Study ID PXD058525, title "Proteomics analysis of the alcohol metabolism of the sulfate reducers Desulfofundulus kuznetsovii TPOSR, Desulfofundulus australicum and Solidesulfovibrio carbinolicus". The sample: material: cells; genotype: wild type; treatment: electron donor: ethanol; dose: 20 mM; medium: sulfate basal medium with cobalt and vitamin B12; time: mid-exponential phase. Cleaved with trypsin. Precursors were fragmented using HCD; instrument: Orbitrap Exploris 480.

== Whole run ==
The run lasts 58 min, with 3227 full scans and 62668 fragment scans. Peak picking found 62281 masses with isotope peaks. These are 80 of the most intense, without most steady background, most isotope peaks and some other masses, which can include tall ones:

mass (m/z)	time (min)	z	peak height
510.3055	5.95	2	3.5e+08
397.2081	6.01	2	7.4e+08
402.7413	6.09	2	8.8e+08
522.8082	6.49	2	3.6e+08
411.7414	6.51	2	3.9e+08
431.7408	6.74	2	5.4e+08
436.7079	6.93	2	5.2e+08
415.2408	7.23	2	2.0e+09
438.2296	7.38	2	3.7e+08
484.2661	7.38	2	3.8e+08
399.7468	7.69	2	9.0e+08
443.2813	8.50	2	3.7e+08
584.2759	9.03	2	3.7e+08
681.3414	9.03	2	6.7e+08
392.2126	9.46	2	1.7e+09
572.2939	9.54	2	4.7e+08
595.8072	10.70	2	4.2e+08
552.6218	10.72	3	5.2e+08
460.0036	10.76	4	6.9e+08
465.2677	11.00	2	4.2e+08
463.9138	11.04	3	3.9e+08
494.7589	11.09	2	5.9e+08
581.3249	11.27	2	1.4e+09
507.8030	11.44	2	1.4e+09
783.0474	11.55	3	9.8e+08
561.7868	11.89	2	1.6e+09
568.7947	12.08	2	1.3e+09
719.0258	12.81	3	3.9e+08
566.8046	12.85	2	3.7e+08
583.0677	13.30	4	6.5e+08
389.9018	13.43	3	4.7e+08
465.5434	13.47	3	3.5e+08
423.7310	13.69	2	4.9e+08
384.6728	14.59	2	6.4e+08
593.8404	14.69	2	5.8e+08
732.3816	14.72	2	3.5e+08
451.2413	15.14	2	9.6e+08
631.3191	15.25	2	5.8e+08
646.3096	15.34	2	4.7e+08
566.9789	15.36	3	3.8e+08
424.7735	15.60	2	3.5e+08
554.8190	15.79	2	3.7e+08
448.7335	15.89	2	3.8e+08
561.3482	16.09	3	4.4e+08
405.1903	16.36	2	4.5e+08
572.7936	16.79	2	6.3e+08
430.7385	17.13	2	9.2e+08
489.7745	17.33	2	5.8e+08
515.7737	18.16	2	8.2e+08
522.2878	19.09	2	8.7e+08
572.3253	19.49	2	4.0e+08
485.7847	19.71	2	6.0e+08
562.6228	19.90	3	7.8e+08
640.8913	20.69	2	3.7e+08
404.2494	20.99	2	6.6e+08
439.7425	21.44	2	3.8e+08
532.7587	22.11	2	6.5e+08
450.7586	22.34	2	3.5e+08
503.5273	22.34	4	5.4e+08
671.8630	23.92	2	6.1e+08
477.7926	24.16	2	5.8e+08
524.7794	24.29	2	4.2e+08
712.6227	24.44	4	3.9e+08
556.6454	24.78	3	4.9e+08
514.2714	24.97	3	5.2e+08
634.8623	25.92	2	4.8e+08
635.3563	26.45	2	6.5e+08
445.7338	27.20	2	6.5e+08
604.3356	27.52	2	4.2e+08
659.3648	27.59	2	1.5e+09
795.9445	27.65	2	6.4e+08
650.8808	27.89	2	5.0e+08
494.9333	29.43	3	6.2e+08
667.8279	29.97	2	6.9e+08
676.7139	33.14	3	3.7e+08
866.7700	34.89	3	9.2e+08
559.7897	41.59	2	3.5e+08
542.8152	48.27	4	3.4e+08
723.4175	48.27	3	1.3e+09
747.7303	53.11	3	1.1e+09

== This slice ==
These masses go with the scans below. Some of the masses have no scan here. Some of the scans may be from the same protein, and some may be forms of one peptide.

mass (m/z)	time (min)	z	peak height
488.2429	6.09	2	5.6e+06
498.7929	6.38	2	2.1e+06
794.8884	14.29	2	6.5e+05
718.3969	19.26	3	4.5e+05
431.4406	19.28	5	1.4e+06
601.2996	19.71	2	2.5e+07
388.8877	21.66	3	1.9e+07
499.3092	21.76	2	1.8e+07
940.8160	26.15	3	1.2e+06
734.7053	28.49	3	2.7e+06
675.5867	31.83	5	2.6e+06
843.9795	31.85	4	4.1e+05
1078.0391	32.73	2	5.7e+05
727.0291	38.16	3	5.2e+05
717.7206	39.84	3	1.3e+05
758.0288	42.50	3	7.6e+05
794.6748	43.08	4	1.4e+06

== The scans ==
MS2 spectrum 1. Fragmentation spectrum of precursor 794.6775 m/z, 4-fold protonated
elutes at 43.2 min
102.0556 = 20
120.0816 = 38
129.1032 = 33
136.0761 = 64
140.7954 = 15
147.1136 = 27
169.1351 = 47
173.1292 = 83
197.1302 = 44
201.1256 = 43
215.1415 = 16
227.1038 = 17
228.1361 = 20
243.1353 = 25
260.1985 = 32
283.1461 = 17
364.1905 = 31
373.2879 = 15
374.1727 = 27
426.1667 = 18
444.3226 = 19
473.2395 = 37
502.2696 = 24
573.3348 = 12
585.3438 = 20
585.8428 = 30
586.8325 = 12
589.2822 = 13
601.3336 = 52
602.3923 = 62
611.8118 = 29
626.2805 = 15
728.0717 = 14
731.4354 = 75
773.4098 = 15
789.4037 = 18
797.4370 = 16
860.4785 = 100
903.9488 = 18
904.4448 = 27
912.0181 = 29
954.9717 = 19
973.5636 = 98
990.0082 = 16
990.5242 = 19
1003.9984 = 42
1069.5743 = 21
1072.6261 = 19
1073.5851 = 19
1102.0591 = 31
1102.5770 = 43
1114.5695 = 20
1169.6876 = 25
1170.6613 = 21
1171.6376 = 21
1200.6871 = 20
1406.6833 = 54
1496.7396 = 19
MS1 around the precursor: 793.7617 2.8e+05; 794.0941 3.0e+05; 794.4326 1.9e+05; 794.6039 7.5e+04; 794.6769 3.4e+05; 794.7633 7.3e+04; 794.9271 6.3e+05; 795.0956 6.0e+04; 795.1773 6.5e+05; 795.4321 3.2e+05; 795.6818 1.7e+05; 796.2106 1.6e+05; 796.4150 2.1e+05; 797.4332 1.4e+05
Marked peaks: 147.1136 -> y1 +K | 260.1985 -> y2 +I | 373.2879 -> y3 +I | 444.3226 -> y4 +A | 602.3923 -> y6 +GT | 731.4354 -> y7 +E | 860.4785 -> y8 +E | 973.5636 -> y9 +L | 1072.6261 -> y10 +V | 1169.6876 -> y11 +P | 585.3438 -> y11++ | 201.1256 -> b2 +SI | 364.1905 -> b3 +Y | 626.2805 -> b5 +FD | 1406.6833 -> b11 | 1003.9984 -> b16++ | 1102.0591 -> b18++ +PV | 129.1032 -> y1-H2O | 173.1292 -> a2 | 169.1351 -> VP-CO internal | 197.1302 -> VP internal | 215.1415 -> LE-CO internal | 227.1038 -> PE internal | 228.1361 -> NI internal | 243.1353 -> LE internal | 374.1727 -> PEF internal | 426.1667 -> YFD internal | 473.2395 -> PEFV internal | 502.2696 -> KPEF internal | 102.0556 -> imm. E | 120.0816 -> imm. F | 136.0761 -> imm. Y
Top hit: SIYFDFDKYNIKPEFVPVLEEGTAIIK (99%)
From: OmpA-like domain-containing protein (C3Y92_01590, A0A4V0YQE3, Solidesulfovibrio carbinolicus)

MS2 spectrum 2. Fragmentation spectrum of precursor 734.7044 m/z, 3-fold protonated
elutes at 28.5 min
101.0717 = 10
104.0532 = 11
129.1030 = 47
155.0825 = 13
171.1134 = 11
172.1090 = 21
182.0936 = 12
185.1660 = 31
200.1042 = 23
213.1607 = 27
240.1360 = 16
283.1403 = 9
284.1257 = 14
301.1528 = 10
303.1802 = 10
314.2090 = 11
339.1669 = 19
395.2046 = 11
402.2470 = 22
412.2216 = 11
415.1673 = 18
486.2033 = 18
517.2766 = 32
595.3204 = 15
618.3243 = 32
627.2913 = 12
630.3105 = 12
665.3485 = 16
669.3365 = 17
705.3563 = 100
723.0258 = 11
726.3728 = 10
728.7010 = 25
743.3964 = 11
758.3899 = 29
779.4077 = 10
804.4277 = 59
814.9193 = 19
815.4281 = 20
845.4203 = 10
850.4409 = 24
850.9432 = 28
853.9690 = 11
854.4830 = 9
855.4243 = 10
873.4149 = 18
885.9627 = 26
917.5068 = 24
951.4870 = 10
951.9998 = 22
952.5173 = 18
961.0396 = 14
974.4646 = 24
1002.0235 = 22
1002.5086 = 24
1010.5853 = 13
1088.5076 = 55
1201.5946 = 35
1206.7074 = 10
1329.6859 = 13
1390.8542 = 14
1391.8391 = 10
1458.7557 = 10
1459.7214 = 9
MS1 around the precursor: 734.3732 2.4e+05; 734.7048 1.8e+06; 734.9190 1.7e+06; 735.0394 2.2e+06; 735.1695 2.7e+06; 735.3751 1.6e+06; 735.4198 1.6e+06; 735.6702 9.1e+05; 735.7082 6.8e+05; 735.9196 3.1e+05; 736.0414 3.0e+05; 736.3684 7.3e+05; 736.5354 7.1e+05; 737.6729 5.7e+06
Marked peaks: 395.2046 -> y3 +YGR | 595.3204 -> y5 +TV | 758.3899 -> y6 +Y | 974.4646 -> y8 +TD | 1088.5076 -> y9 +N | 1201.5946 -> y10 +I | 1458.7557 -> y12 +EK | 779.4077 -> y13++ +V | 814.9193 -> y14++ +A | 850.4409 -> y15++ +A | 885.9627 -> y16++ +A | 951.4870 -> y17++ +M | 200.1042 -> b2 +QA | 301.1528 -> b3 +T | 873.4149 -> b9 | 1329.6859 -> b13 | 665.3485 -> b13++ | 182.0936 -> b2-H2O | 283.1403 -> b3-H2O | 284.1257 -> b3-NH3 | 415.1673 -> b4-NH3 | 486.2033 -> b5-NH3 | 627.2913 -> b7-H2O | 726.3728 -> b8-H2O | 101.0717 -> a1 | 172.1090 -> a2 | 845.4203 -> a9 | 728.7010 -> p-H2O+++ | 104.0532 -> imm. M | 815.4281 -> y14++ 13C | 850.9432 -> y15++ 13C
Top hit: QATMAAAVEKINTDYTVYGR (99%)
From: OmpA-like domain-containing protein (C3Y92_01590, A0A4V0YQE3, Solidesulfovibrio carbinolicus)
Looks chimeric with: LVTPEGKPVSVVALKEGDTVLVSTDVAGR, 4+, precursor 734.92. Ions: 213.1607 -> b2 | 303.1802 -> y3 | 314.2090 -> b3 | 402.2470 -> y4 | 517.2766 -> y5 | 618.3243 -> y6 | 705.3563 -> y7 | 804.4277 -> y8 | 917.5068 -> y9

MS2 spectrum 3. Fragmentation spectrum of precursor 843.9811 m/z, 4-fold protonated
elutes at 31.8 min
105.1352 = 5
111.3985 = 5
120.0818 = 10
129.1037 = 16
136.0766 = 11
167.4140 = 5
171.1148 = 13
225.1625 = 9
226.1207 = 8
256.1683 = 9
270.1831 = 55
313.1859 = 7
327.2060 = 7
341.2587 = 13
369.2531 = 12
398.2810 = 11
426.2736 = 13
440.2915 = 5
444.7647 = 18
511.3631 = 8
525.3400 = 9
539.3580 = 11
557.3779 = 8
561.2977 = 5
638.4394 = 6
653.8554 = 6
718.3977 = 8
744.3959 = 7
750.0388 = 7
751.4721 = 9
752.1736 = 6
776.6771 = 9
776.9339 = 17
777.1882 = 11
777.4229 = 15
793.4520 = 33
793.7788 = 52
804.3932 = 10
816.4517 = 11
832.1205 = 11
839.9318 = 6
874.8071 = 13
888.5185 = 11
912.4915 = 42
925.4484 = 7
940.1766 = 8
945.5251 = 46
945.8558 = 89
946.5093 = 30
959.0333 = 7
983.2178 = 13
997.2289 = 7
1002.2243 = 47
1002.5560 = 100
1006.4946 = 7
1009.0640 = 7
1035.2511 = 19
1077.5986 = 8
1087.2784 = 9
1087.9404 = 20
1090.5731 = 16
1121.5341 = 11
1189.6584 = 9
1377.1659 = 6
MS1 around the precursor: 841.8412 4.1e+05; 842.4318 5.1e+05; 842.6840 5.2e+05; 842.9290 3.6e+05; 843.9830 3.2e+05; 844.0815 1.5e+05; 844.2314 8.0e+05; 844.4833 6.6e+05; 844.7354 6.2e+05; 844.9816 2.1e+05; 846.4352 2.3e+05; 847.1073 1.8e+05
Marked peaks: 557.3779 -> y5 | 751.4721 -> y7 +GH | 888.5185 -> y8 +H | 444.7647 -> y8++ | 1090.5731 -> y10 +SD | 744.3959 -> y14++ | 959.0333 -> y18++ | 718.3977 -> y20+++ +HV | 1189.6584 -> y22++ +PK | 793.4520 -> y22+++ | 912.4915 -> y25+++ +IED | 945.5251 -> y26+++ +V | 983.2178 -> y27+++ +I | 1002.2243 -> y28+++ +G | 1035.2511 -> y29+++ +V | 1087.2784 -> y31+++ +GV | 171.1148 -> b2 +IG | 270.1831 -> b3 +V | 369.2531 -> b4 +V | 426.2736 -> b5 +G | 539.3580 -> b6 +I | 638.4394 -> b7 +V | 874.8071 -> b25+++ | 341.2587 -> a4 | 398.2810 -> a5 | 511.3631 -> a6 | 256.1683 -> GVV internal | 945.8558 -> y26+++ 13C | 1002.5560 -> y28+++ 13C
Top hit: IGVVGIVIEDPKHVSDKVNAVISDHGHIVLGR (90%)
From: CopG family transcriptional regulator (C3Y92_05410, A0A4P6HLC3, Solidesulfovibrio carbinolicus)

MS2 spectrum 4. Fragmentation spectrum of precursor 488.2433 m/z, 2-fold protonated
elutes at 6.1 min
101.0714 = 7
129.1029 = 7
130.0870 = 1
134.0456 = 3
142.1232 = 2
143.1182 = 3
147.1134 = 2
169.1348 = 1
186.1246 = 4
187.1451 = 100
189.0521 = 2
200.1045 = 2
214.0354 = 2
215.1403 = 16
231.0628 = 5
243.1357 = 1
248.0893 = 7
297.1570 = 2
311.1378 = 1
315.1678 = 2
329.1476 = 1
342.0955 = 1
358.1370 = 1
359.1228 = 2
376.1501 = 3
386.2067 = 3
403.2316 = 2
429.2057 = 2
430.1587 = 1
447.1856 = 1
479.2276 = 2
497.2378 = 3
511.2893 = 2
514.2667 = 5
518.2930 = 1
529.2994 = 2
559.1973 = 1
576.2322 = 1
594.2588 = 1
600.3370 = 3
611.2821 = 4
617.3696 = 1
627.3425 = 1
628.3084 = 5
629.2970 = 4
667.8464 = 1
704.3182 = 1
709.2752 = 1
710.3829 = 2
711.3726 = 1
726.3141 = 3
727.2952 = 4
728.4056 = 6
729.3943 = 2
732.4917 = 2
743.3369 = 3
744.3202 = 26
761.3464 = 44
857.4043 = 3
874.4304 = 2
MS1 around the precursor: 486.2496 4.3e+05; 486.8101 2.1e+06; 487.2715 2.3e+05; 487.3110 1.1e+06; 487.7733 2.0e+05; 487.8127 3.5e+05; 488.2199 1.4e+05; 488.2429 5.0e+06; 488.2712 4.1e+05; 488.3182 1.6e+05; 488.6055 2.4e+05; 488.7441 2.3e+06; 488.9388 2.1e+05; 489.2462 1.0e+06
Marked peaks: 134.0456 -> y1 +D | 248.0893 -> y2 +N | 376.1501 -> y3 +Q | 447.1856 -> y4 +A | 576.2322 -> y5 +E | 704.3182 -> y6 +K | 761.3464 -> y7 +G | 874.4304 -> y8 +L | 215.1403 -> b2 +TL | 529.2994 -> b5 +GKE | 600.3370 -> b6 +A | 728.4056 -> b7 +Q | 231.0628 -> y2-NH3 | 358.1370 -> y3-H2O | 359.1228 -> y3-NH3 | 430.1587 -> y4-NH3 | 559.1973 -> y5-NH3 | 743.3369 -> y7-H2O | 744.3202 -> y7-NH3 | 857.4043 -> y8-NH3 | 429.2057 -> y8-NH3++ | 511.2893 -> b5-H2O | 710.3829 -> b7-H2O | 711.3726 -> b7-NH3 | 187.1451 -> a2 | 186.1246 -> GK internal | 200.1045 -> AQ internal | 297.1570 -> GKE-H2O internal | 311.1378 -> EAQ-H2O internal | 315.1678 -> GKE internal | 329.1476 -> EAQ internal | 386.2067 -> GKEA internal | 101.0714 -> imm. Q
Top hit: TLGKEAQND (99%)
From: CopG family transcriptional regulator (C3Y92_05410, A0A4P6HLC3, Solidesulfovibrio carbinolicus)

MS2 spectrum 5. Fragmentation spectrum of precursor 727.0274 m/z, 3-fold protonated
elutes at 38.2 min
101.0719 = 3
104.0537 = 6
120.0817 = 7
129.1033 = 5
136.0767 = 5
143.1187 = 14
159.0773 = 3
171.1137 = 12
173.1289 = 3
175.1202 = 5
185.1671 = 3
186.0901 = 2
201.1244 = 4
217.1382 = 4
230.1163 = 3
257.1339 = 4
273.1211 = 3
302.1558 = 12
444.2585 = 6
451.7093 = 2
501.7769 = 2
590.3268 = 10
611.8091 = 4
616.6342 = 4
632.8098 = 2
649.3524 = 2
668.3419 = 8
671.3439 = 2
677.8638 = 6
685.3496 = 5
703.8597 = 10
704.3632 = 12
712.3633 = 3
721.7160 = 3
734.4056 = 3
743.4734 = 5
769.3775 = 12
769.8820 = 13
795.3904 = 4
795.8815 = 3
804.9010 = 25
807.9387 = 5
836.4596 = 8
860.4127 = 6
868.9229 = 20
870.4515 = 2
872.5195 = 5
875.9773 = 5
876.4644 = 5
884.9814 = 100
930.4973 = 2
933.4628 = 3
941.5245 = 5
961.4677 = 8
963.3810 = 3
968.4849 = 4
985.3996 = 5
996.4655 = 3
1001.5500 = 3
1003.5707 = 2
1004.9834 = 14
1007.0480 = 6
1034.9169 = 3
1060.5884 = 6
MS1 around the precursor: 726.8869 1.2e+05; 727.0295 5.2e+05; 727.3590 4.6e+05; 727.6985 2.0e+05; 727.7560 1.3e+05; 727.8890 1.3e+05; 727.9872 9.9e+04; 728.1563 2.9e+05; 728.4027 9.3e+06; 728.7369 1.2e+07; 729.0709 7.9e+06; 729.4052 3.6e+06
Marked peaks: 175.1202 -> y1 +R | 444.2585 -> y7++ | 501.7769 -> y8++ +D | 668.3419 -> y11++ +AFD | 703.8597 -> y12++ +A | 769.3775 -> y13++ +M | 804.9010 -> y14++ +A | 868.9229 -> y15++ +Q | 961.4677 -> y17++ +GQ | 1004.9834 -> y18++ +S | 171.1137 -> b2 +GL | 860.4127 -> y15-NH3++ | 996.4655 -> y18-NH3++ | 143.1187 -> a2 | 273.1211 -> SGQ internal | 101.0719 -> imm. Q | 104.0537 -> imm. M | 120.0817 -> imm. F | 704.3632 -> y12++ 13C | 769.8820 -> y13++ 13C
Top hit: GLSGQQAMAAFDDLRNSIER (99%)
From: diguanylate cyclase (C3Y92_17920, A0A4V0YR94, Solidesulfovibrio carbinolicus)
Looks chimeric with: TGAYGMEALALSLR, 2+, precursor 726.89. Ions: 159.0773 -> b2 | 230.1163 -> b3 | 872.5195 -> y8 | 1003.5707 -> y9 | 1060.5884 -> y10

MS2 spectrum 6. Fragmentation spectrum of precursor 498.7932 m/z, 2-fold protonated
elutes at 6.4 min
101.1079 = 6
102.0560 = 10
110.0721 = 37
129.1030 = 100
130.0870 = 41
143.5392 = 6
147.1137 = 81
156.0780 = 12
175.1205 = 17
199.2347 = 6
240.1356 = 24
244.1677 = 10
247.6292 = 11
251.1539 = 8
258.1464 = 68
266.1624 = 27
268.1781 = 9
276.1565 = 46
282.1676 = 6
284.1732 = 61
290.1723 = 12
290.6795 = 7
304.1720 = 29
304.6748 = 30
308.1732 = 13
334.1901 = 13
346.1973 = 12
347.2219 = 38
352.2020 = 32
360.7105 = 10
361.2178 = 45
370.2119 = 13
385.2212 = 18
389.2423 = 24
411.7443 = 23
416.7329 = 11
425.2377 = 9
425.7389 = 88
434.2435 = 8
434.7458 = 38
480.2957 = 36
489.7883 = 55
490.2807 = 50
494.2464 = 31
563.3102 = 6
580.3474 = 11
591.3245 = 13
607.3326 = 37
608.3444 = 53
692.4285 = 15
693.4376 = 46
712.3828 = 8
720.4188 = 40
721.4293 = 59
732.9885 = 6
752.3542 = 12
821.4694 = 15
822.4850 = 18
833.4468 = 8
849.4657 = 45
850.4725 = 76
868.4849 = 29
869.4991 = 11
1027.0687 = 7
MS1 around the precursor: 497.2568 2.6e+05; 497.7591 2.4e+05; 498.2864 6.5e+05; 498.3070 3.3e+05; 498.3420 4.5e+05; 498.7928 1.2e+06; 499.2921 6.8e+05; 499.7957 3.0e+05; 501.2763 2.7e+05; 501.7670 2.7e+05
Marked peaks: 147.1137 -> y1 +K | 276.1565 -> y2 +E | 389.2423 -> y3 +L | 712.3828 -> y5 +WH | 868.4849 -> y6 +R | 434.7458 -> y6++ | 608.3444 -> b4 | 304.6748 -> b4++ | 721.4293 -> b5 +L | 361.2178 -> b5++ | 850.4725 -> b6 +E | 425.7389 -> b6++ | 129.1030 -> y1-H2O | 130.0870 -> y1-NH3 | 258.1464 -> y2-H2O | 268.1781 -> b2-NH3 | 833.4468 -> b6-NH3 | 416.7329 -> b6-H2O++ | 101.1079 -> a1 | 580.3474 -> a4 | 693.4376 -> a5 | 489.7883 -> p-H2O++ | 490.2807 -> p-NH3++ | 251.1539 -> HL internal | 102.0560 -> imm. E | 110.0721 -> imm. H
Top hit: KRWHLEK (95%)
From: Small ribosomal subunit protein uS17 (rpsQ, A0A4P6HP26, Solidesulfovibrio carbinolicus)

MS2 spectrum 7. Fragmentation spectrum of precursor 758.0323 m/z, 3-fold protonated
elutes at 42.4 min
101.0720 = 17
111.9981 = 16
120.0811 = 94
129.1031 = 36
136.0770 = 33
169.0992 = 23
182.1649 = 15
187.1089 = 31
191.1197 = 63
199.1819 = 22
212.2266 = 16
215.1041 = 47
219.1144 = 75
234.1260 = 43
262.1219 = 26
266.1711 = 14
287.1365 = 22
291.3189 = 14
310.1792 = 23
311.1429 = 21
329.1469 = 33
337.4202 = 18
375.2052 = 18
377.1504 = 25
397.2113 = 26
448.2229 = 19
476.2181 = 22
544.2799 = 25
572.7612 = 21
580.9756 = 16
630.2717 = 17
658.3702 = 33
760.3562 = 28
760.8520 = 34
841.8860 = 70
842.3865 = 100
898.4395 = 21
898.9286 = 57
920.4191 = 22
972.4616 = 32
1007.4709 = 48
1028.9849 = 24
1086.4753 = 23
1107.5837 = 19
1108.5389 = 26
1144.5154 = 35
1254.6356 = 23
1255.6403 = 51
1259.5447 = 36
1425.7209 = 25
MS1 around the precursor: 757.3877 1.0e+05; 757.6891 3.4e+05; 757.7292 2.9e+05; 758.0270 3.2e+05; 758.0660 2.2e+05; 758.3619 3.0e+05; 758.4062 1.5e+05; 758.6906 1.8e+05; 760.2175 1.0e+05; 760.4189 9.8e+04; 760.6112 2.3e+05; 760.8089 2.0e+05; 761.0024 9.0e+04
Marked peaks: 310.1792 -> y2 +YK | 397.2113 -> y3 +S | 544.2799 -> y4 +F | 920.4191 -> y8 | 1144.5154 -> y10 +HS | 572.7612 -> y10++ | 1259.5447 -> y11 +D | 630.2717 -> y11++ | 760.3562 -> y13++ +FI | 841.8860 -> y14++ +Y | 1028.9849 -> y17++ +NFI | 215.1041 -> b2 +VD | 329.1469 -> b3 +N | 476.2181 -> b4 +F | 129.1031 -> y1-H2O | 187.1089 -> a2 | 448.2229 -> a4 | 375.2052 -> NFI internal | 377.1504 -> DNF internal | 120.0811 -> imm. F | 136.0770 -> imm. Y | 760.8520 -> y13++ 13C | 842.3865 -> y14++ 13C
Top hit: VDNFIYFIDHSSSMAFSYK as its M+1 isotope (90%)
From: OmpA-like domain-containing protein (C3Y92_01590, A0A4V0YQE3, Solidesulfovibrio carbinolicus)

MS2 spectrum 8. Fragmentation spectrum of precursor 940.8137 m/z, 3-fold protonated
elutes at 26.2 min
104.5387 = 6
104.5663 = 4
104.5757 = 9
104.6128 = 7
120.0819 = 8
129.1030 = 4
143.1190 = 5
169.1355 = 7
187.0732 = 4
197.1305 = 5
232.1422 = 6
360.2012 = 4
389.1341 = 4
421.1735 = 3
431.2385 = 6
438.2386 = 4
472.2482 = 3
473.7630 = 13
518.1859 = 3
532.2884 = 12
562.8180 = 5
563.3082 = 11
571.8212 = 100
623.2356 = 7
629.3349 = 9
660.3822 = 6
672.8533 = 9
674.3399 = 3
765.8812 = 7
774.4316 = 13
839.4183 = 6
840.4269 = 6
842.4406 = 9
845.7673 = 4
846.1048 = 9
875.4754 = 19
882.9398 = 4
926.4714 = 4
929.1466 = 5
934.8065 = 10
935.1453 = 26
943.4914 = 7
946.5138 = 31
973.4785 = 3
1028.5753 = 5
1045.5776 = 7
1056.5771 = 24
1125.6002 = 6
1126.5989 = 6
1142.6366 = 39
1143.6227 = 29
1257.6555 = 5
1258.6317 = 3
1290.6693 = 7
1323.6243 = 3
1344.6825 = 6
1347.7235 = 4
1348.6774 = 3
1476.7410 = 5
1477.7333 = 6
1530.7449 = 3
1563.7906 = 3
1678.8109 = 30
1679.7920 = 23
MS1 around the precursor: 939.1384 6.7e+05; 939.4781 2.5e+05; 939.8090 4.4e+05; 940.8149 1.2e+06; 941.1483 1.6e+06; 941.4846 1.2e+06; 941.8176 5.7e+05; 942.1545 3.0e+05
Marked peaks: 232.1422 -> y2 +GR | 360.2012 -> y3 +Q | 431.2385 -> y4 +A | 532.2884 -> y5 +T | 660.3822 -> y6 +K | 774.4316 -> y7 +N | 875.4754 -> y8 +T | 438.2386 -> y8++ | 946.5138 -> y9 +A | 473.7630 -> y9++ | 1045.5776 -> y10 +V | 1142.6366 -> y11 +P | 571.8212 -> y11++ | 1257.6555 -> y12 +D | 629.3349 -> y12++ | 1344.6825 -> y13 +S | 672.8533 -> y13++ | 1530.7449 -> y15 +GE | 765.8812 -> y15++ | 839.4183 -> y16++ +F | 882.9398 -> y17++ +S | 845.7673 -> y24+++ | 842.4406 -> b8 | 943.4914 -> b9 +T | 472.2482 -> b9++ | 1056.5771 -> b10 +I | 1143.6227 -> b11 +S | 1290.6693 -> b12 +F | 1476.7410 -> b14 +GE | 1563.7906 -> b15 +S | 1678.8109 -> b16 +D | 973.4785 -> b19++ +PVA | 562.8180 -> y11-H2O++ | 926.4714 -> b9-NH3 | 1125.6002 -> b11-H2O | 1126.5989 -> b11-NH3 | 563.3082 -> b11-H2O++ | 143.1190 -> a2 | 1028.5753 -> a10 | 934.8065 -> p-H2O+++ | 935.1453 -> p-NH3+++ | 169.1355 -> PV-CO internal | 187.0732 -> DA internal | 197.1305 -> PV internal | 389.1341 -> GESD internal | 421.1735 -> SFGE internal | 120.0819 -> imm. F | 846.1048 -> y24+++ 13C | 1477.7333 -> b14 13C
Top hit: GIDASRIETISFGESDPVATNKTAQGR (99%)
From: OmpA-like domain-containing protein (C3Y92_01590, A0A4V0YQE3, Solidesulfovibrio carbinolicus)

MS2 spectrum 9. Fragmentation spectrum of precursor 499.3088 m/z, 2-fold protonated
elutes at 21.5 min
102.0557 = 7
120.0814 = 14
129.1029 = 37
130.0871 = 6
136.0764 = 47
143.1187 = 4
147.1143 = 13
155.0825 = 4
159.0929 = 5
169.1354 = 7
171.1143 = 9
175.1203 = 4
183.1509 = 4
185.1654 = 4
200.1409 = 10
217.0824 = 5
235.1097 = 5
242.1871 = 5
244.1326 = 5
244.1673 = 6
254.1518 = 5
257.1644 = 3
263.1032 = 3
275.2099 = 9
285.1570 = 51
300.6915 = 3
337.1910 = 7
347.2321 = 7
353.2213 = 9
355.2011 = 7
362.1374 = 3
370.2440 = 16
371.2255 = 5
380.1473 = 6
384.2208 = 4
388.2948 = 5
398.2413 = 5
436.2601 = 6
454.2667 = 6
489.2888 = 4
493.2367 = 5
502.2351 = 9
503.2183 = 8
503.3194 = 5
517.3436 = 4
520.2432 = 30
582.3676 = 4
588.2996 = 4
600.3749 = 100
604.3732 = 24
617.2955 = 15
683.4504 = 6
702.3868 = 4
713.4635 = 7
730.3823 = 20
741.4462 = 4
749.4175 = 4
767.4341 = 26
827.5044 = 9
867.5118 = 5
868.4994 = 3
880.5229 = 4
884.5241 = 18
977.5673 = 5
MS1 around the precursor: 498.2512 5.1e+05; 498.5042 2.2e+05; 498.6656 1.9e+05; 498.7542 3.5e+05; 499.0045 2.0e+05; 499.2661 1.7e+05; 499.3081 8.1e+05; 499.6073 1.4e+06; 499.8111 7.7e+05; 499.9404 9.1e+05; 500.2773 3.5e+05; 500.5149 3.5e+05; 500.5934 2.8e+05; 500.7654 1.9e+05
Marked peaks: 147.1143 -> y1 +K | 347.2321 -> y3 +TV | 503.3194 -> y5 +GV | 600.3749 -> y6 +P | 300.6915 -> y6++ | 713.4635 -> y7 +I | 827.5044 -> y8 +N | 884.5241 -> y9 +G | 171.1143 -> b2 +LG | 285.1570 -> b3 +N | 398.2413 -> b4 +I | 129.1029 -> y1-H2O | 130.0871 -> y1-NH3 | 582.3676 -> y6-H2O | 867.5118 -> y9-NH3 | 143.1187 -> a2 | 257.1644 -> a3 | 254.1518 -> PGV internal | 355.2011 -> PGVT internal | 454.2667 -> PGVTV internal
Top hit: LGNIPGVTVK (99%)
From: CopG family transcriptional regulator (C3Y92_05410, A0A4P6HLC3, Solidesulfovibrio carbinolicus)
Looks chimeric with: KDFEPLYSELKK, 3+, precursor 499.61. Ions: 244.1326 -> b2 | 275.2099 -> y2 | 388.2948 -> y3 | 520.2432 -> b4 | 604.3732 -> y5 | 617.2955 -> b5 | 730.3823 -> b6 | 767.4341 -> y6 | 880.5229 -> y7 | 977.5673 -> y8

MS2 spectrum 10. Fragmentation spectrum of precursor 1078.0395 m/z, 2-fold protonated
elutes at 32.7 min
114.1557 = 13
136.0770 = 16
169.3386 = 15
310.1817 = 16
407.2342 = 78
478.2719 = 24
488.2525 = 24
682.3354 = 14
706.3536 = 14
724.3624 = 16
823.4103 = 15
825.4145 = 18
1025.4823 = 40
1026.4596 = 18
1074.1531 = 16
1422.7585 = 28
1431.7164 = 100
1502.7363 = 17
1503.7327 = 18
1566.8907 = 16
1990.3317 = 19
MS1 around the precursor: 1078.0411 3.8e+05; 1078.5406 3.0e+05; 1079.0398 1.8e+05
Marked peaks: 310.1817 -> y2 +YK | 407.2342 -> y3 +P | 478.2719 -> y4 +A | 1431.7164 -> y12 | 825.4145 -> y14++ +FA | 1025.4823 -> y9-H2O | 488.2525 -> b5-H2O | 136.0770 -> imm. Y
Top hit: AGLYTFAPYKEYAAMAPYK (90%)
From: OmpA-like domain-containing protein (C3Y92_01590, A0A4V0YQE3, Solidesulfovibrio carbinolicus)

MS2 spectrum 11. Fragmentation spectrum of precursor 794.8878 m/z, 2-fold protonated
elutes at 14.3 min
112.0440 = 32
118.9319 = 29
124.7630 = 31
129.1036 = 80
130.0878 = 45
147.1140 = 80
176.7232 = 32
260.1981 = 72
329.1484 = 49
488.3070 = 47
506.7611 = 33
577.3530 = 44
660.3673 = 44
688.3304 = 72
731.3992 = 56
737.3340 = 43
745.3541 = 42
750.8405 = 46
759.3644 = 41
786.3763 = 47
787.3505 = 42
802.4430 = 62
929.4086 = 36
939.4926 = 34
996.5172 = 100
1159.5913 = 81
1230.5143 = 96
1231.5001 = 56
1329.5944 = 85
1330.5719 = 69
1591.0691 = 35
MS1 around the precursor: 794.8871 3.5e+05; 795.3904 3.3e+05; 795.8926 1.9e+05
Marked peaks: 147.1140 -> y1 +K | 260.1981 -> y2 +L | 488.3070 -> y4 +EV | 660.3673 -> y6 +GD | 731.3992 -> y7 +A | 802.4430 -> y8 +A | 939.4926 -> y9 +H | 996.5172 -> y10 +G | 1159.5913 -> y11 +Y | 688.3304 -> y13++ +DT | 745.3541 -> y14++ +N | 329.1484 -> b3 +VND | 787.3505 -> b7 | 929.4086 -> b9 +AA | 1230.5143 -> b12 +GDE | 1329.5944 -> b13 +V | 129.1036 -> y1-H2O | 130.0878 -> y1-NH3 | 786.3763 -> p-NH3++
Top hit: VNDTYGHAAGDEVLK (99%)
From: diguanylate cyclase (C3Y92_17920, A0A4V0YR94, Solidesulfovibrio carbinolicus)

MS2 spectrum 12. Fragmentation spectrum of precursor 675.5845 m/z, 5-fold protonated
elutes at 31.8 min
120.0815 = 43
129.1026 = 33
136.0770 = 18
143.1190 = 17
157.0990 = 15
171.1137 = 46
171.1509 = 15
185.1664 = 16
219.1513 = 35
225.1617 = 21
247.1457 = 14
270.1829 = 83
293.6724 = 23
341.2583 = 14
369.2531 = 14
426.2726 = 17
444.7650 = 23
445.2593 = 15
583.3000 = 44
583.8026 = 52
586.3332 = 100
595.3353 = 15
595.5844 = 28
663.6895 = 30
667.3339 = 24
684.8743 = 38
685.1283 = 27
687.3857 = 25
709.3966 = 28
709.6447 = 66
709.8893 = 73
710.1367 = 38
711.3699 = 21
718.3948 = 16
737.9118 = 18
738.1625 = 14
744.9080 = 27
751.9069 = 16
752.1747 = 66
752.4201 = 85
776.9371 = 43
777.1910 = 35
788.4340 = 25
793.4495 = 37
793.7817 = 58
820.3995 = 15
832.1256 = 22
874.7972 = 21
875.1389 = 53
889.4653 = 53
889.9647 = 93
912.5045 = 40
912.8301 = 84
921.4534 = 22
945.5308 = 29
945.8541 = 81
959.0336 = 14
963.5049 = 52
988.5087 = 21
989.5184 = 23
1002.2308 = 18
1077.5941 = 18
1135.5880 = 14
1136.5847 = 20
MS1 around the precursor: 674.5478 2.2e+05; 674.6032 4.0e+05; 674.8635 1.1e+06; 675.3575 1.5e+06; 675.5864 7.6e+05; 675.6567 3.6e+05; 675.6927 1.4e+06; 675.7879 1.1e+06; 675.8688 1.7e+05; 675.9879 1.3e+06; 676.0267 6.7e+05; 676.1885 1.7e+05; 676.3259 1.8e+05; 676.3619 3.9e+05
Marked peaks: 444.7650 -> y8++ | 687.3857 -> y13++ | 959.0336 -> y18++ | 718.3948 -> y20+++ +HV | 793.4495 -> y22+++ +PK | 912.5045 -> y25+++ +IED | 945.5308 -> y26+++ +V | 1002.2308 -> y28+++ +GI | 171.1137 -> b2 +IG | 270.1829 -> b3 +V | 369.2531 -> b4 +V | 426.2726 -> b5 +G | 874.7972 -> b25+++ | 143.1190 -> a2 | 341.2583 -> a4 | 793.7817 -> y22+++ 13C | 875.1389 -> b25+++ 13C
Top hit: IGVVGIVIEDPKHVSDKVNAVISDHGHIVLGR as its M+1 isotope (50%); IGVVGIVIEDPKHVSDKVN(deam)AVISDHGHIVLGR (40%)
The extra dalton could be deamidation or an isotope peak.
From: CopG family transcriptional regulator (C3Y92_05410, A0A4P6HLC3, Solidesulfovibrio carbinolicus)

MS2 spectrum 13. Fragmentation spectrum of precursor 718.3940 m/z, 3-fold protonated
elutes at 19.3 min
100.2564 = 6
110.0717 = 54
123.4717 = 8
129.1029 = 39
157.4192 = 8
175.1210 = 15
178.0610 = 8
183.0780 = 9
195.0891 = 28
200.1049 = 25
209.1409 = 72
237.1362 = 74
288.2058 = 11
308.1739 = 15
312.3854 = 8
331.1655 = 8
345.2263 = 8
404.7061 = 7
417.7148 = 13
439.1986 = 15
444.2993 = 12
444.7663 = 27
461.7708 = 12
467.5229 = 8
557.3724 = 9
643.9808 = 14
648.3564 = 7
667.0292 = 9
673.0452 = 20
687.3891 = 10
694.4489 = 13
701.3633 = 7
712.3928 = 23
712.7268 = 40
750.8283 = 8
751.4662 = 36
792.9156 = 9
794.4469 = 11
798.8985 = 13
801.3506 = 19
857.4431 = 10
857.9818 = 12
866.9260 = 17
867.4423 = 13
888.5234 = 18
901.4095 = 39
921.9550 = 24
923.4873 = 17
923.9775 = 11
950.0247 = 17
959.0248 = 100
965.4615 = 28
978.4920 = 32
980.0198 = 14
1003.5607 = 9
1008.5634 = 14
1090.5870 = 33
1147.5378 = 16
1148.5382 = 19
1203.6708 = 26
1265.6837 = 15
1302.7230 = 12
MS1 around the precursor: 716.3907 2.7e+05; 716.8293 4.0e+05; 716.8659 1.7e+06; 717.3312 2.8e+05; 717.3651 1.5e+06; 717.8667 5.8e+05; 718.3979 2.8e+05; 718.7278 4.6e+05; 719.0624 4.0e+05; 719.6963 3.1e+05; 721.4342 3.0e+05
Compared with scan 3, this peptide measures about 1219.74 Da lighter. Recurring here: scan 3's y5, y7, y8, y8++, y10 and y18++.
Marked peaks: 175.1210 -> y1 +R | 345.2263 -> y3 +LG | 444.2993 -> y4 +V | 557.3724 -> y5 +I | 694.4489 -> y6 +H | 751.4662 -> y7 +G | 888.5234 -> y8 +H | 444.7663 -> y8++ | 1003.5607 -> y9 +D | 1090.5870 -> y10 +S | 1203.6708 -> y11 +I | 1302.7230 -> y12 +V | 687.3891 -> y13++ +A | 857.9818 -> y16++ +KVN | 959.0248 -> y18++ +SD | 1008.5634 -> y19++ +V | 237.1362 -> b2 +HV | 439.1986 -> b4 +SD | 1265.6837 -> b12 | 798.8985 -> b15++ +HGH | 950.0247 -> y18-H2O++ | 648.3564 -> b6-H2O | 417.7148 -> b8-NH3++ | 209.1409 -> a2 | 712.3928 -> p-H2O+++ | 712.7268 -> p-NH3+++ | 195.0891 -> HG internal | 308.1739 -> GHI internal | 331.1655 -> SDK internal | 110.0717 -> imm. H
Top hit: HVSDKVNAVISDHGHIVLGR (99%)
From: CopG family transcriptional regulator (C3Y92_05410, A0A4P6HLC3, Solidesulfovibrio carbinolicus)

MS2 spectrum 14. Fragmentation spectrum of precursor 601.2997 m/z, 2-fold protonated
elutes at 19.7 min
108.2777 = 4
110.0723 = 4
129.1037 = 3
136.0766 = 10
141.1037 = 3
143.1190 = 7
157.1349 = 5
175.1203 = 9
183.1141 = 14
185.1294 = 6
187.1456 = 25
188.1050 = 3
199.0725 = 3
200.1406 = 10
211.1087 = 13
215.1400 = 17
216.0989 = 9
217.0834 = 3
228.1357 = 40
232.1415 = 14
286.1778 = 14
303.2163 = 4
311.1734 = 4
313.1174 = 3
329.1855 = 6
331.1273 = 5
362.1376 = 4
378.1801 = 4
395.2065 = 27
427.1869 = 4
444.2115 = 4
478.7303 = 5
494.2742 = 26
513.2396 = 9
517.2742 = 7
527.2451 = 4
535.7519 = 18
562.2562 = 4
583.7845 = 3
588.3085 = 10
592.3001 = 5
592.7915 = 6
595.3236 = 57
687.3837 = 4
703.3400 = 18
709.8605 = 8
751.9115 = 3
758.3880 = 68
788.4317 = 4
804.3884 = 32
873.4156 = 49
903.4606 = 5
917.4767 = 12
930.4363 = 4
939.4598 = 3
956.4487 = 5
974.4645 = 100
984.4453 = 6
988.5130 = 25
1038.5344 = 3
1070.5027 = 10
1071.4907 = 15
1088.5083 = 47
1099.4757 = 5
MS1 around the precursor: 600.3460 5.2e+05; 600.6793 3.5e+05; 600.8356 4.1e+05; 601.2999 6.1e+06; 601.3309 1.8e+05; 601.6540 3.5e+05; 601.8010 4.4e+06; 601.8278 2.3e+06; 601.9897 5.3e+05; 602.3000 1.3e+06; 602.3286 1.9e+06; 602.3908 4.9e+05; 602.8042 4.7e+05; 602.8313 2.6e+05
Against scan 2, the neutral mass is about 1000.51 Da lighter. Shared peaks include scan 2's y3, y5, y6, y8 and y9. Shifted by that mass: scan 2's b13 to 329.1855 (b3 here).
Marked peaks: 175.1203 -> y1 +R | 232.1415 -> y2 +G | 395.2065 -> y3 +Y | 494.2742 -> y4 +V | 595.3236 -> y5 +T | 758.3880 -> y6 +Y | 873.4156 -> y7 +D | 974.4645 -> y8 +T | 1088.5083 -> y9 +N | 228.1357 -> b2 +IN | 329.1855 -> b3 +T | 444.2115 -> b4 +D | 378.1801 -> y3-NH3 | 956.4487 -> y8-H2O | 478.7303 -> y8-H2O++ | 1070.5027 -> y9-H2O | 1071.4907 -> y9-NH3 | 535.7519 -> y9-H2O++ | 211.1087 -> b2-NH3 | 311.1734 -> b3-H2O | 427.1869 -> b4-NH3 | 200.1406 -> a2 | 592.3001 -> p-H2O++ | 592.7915 -> p-NH3++ | 188.1050 -> NT-CO internal | 199.0725 -> TD-H2O internal | 216.0989 -> NT internal | 217.0834 -> TD internal | 313.1174 -> NTD-H2O internal | 331.1273 -> NTD internal | 136.0766 -> imm. Y
Top hit: INTDYTVYGR (99%)
From: OmpA-like domain-containing protein (C3Y92_01590, A0A4V0YQE3, Solidesulfovibrio carbinolicus)
Looks chimeric with: TLALTGEGVEGR, 2+, precursor 601.83. Ions: 215.1400 -> b2 | 286.1778 -> b3 | 517.2742 -> y5 | 703.3400 -> y7 | 804.3884 -> y8 | 917.4767 -> y9 | 988.5130 -> y10

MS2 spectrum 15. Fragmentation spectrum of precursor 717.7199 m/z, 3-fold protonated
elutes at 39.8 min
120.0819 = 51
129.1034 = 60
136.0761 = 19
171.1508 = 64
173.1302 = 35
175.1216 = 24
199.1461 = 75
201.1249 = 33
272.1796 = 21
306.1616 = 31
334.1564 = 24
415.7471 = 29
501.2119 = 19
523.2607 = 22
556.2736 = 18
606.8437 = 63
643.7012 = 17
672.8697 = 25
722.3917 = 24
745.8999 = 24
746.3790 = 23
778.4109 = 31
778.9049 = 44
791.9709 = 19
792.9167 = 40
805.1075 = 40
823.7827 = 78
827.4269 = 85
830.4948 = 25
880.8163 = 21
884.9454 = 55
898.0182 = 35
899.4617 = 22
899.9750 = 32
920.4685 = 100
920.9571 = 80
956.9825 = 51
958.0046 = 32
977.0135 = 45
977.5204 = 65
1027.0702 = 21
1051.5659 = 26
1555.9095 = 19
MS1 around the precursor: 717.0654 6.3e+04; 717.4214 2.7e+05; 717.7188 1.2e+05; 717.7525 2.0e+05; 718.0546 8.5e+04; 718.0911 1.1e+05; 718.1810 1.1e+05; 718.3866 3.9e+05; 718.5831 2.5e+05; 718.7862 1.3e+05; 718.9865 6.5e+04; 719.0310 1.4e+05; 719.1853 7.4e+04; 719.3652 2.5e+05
Marked peaks: 175.1216 -> y1 +R | 830.4948 -> y7 | 415.7471 -> y7++ | 606.8437 -> y11++ | 745.8999 -> y13++ +FM | 827.4269 -> y14++ +Y | 884.9454 -> y15++ +D | 920.4685 -> y16++ +A | 977.0135 -> y17++ +I | 199.1461 -> b2 +VV | 171.1508 -> a2 | 120.0819 -> imm. F | 136.0761 -> imm. Y | 977.5204 -> y17++ 13C
Top hit: VVIADYFMPGLDGVELTRR (90%)
From: diguanylate cyclase (C3Y92_17920, A0A4V0YR94, Solidesulfovibrio carbinolicus)

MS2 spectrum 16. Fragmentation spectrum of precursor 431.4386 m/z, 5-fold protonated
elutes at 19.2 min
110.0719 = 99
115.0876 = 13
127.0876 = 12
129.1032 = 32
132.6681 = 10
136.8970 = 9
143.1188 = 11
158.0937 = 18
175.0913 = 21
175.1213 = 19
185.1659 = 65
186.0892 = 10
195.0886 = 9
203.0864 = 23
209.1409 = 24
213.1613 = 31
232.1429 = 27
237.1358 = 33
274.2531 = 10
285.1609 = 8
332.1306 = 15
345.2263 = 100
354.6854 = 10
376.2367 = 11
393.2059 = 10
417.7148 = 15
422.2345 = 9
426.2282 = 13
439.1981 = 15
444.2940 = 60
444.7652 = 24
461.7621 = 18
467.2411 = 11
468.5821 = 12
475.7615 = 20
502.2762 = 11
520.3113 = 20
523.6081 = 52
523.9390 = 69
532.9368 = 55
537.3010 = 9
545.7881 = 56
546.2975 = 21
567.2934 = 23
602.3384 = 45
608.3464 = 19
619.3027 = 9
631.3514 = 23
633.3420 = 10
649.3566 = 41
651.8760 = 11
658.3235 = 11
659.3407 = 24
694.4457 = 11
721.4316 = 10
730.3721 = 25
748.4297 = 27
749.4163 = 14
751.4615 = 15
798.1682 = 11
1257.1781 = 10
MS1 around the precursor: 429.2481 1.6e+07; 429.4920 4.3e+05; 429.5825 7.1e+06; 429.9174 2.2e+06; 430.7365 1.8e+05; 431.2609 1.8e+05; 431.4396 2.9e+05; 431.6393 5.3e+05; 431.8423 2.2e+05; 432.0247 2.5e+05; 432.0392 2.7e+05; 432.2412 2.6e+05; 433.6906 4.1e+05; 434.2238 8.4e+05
The same neutral mass as scan 13, at another charge and at about the same time. Recurring here: that scan's b2, b4, y1, y3, y4, y6, y7 and y8++.
Marked peaks: 175.1213 -> y1 +R | 232.1429 -> y2 +G | 345.2263 -> y3 +L | 444.2940 -> y4 +V | 694.4457 -> y6 +HI | 751.4615 -> y7 +G | 376.2367 -> y7++ | 444.7652 -> y8++ +H | 502.2762 -> y9++ +D | 545.7881 -> y10++ +S | 602.3384 -> y11++ +I | 651.8760 -> y12++ +V | 237.1358 -> b2 +HV | 439.1981 -> b4 +SD | 567.2934 -> b5 +K | 426.2282 -> b8++ +VNA | 475.7615 -> b9++ +V | 633.3420 -> b12++ +ISD | 730.3721 -> b14++ +HG | 532.9368 -> b15+++ +H | 158.0937 -> y1-NH3 | 417.7148 -> b8-NH3++ | 467.2411 -> b9-NH3++ | 209.1409 -> a2 | 185.1659 -> VI-CO internal | 186.0892 -> NA internal | 195.0886 -> HG internal | 213.1613 -> VI internal | 110.0719 -> imm. H
Top hit: HVSDKVNAVISDHGHIVLGR (99%)
From: CopG family transcriptional regulator (C3Y92_05410, A0A4P6HLC3, Solidesulfovibrio carbinolicus)

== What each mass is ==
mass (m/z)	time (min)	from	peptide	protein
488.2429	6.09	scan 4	TLGKEAQND	CopG family transcriptional regulator (A0A4P6HLC3)
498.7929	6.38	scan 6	KRWHLEK	rpsQ
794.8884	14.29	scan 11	VNDTYGHAAGDEVLK	diguanylate cyclase (A0A4V0YR94)
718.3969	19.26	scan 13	HVSDKVNAVISDHGHIVLGR	CopG family transcriptional regulator (A0A4P6HLC3)
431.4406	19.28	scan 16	HVSDKVNAVISDHGHIVLGR	CopG family transcriptional regulator (A0A4P6HLC3)
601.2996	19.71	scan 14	INTDYTVYGR	OmpA-like domain-containing protein (A0A4V0YQE3)
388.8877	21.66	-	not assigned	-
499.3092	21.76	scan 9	LGNIPGVTVK	CopG family transcriptional regulator (A0A4P6HLC3)
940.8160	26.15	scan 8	GIDASRIETISFGESDPVATNKTAQGR	OmpA-like domain-containing protein (A0A4V0YQE3)
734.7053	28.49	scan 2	QATMAAAVEKINTDYTVYGR	OmpA-like domain-containing protein (A0A4V0YQE3)
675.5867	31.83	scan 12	IGVVGIVIEDPKHVSDKVNAVISDHGHIVLGR as its M+1 isotope (uncertain)	CopG family transcriptional regulator (A0A4P6HLC3)
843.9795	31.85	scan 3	IGVVGIVIEDPKHVSDKVNAVISDHGHIVLGR	CopG family transcriptional regulator (A0A4P6HLC3)
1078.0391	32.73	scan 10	AGLYTFAPYKEYAAMAPYK	OmpA-like domain-containing protein (A0A4V0YQE3)
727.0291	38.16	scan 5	GLSGQQAMAAFDDLRNSIER	diguanylate cyclase (A0A4V0YR94)
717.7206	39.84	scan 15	VVIADYFMPGLDGVELTRR	diguanylate cyclase (A0A4V0YR94)
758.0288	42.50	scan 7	VDNFIYFIDHSSSMAFSYK as its M+1 isotope	OmpA-like domain-containing protein (A0A4V0YQE3)
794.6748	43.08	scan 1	SIYFDFDKYNIKPEFVPVLEEGTAIIK	OmpA-like domain-containing protein (A0A4V0YQE3)

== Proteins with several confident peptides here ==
- Scans 1, 2, 7, 8, 10 and 14: 6 peptides of OmpA-like domain-containing protein (C3Y92_01590, A0A4V0YQE3, Solidesulfovibrio carbinolicus). These scans cover residues 32-50, 84-122, 239-265 and 306-332 of its 345 residues.
- Scans 3, 4, 9, 12, 13 and 16: 4 peptides of CopG family transcriptional regulator (C3Y92_05410, A0A4P6HLC3, Solidesulfovibrio carbinolicus). These scans cover residues 5-36, 67-76 and 83-91 of its 91 residues.
- Scans 5, 11 and 15: 3 peptides of diguanylate cyclase (C3Y92_17920, A0A4V0YR94, Solidesulfovibrio carbinolicus). These scans cover residues 174-192, 303-317 and 347-366 of its 418 residues.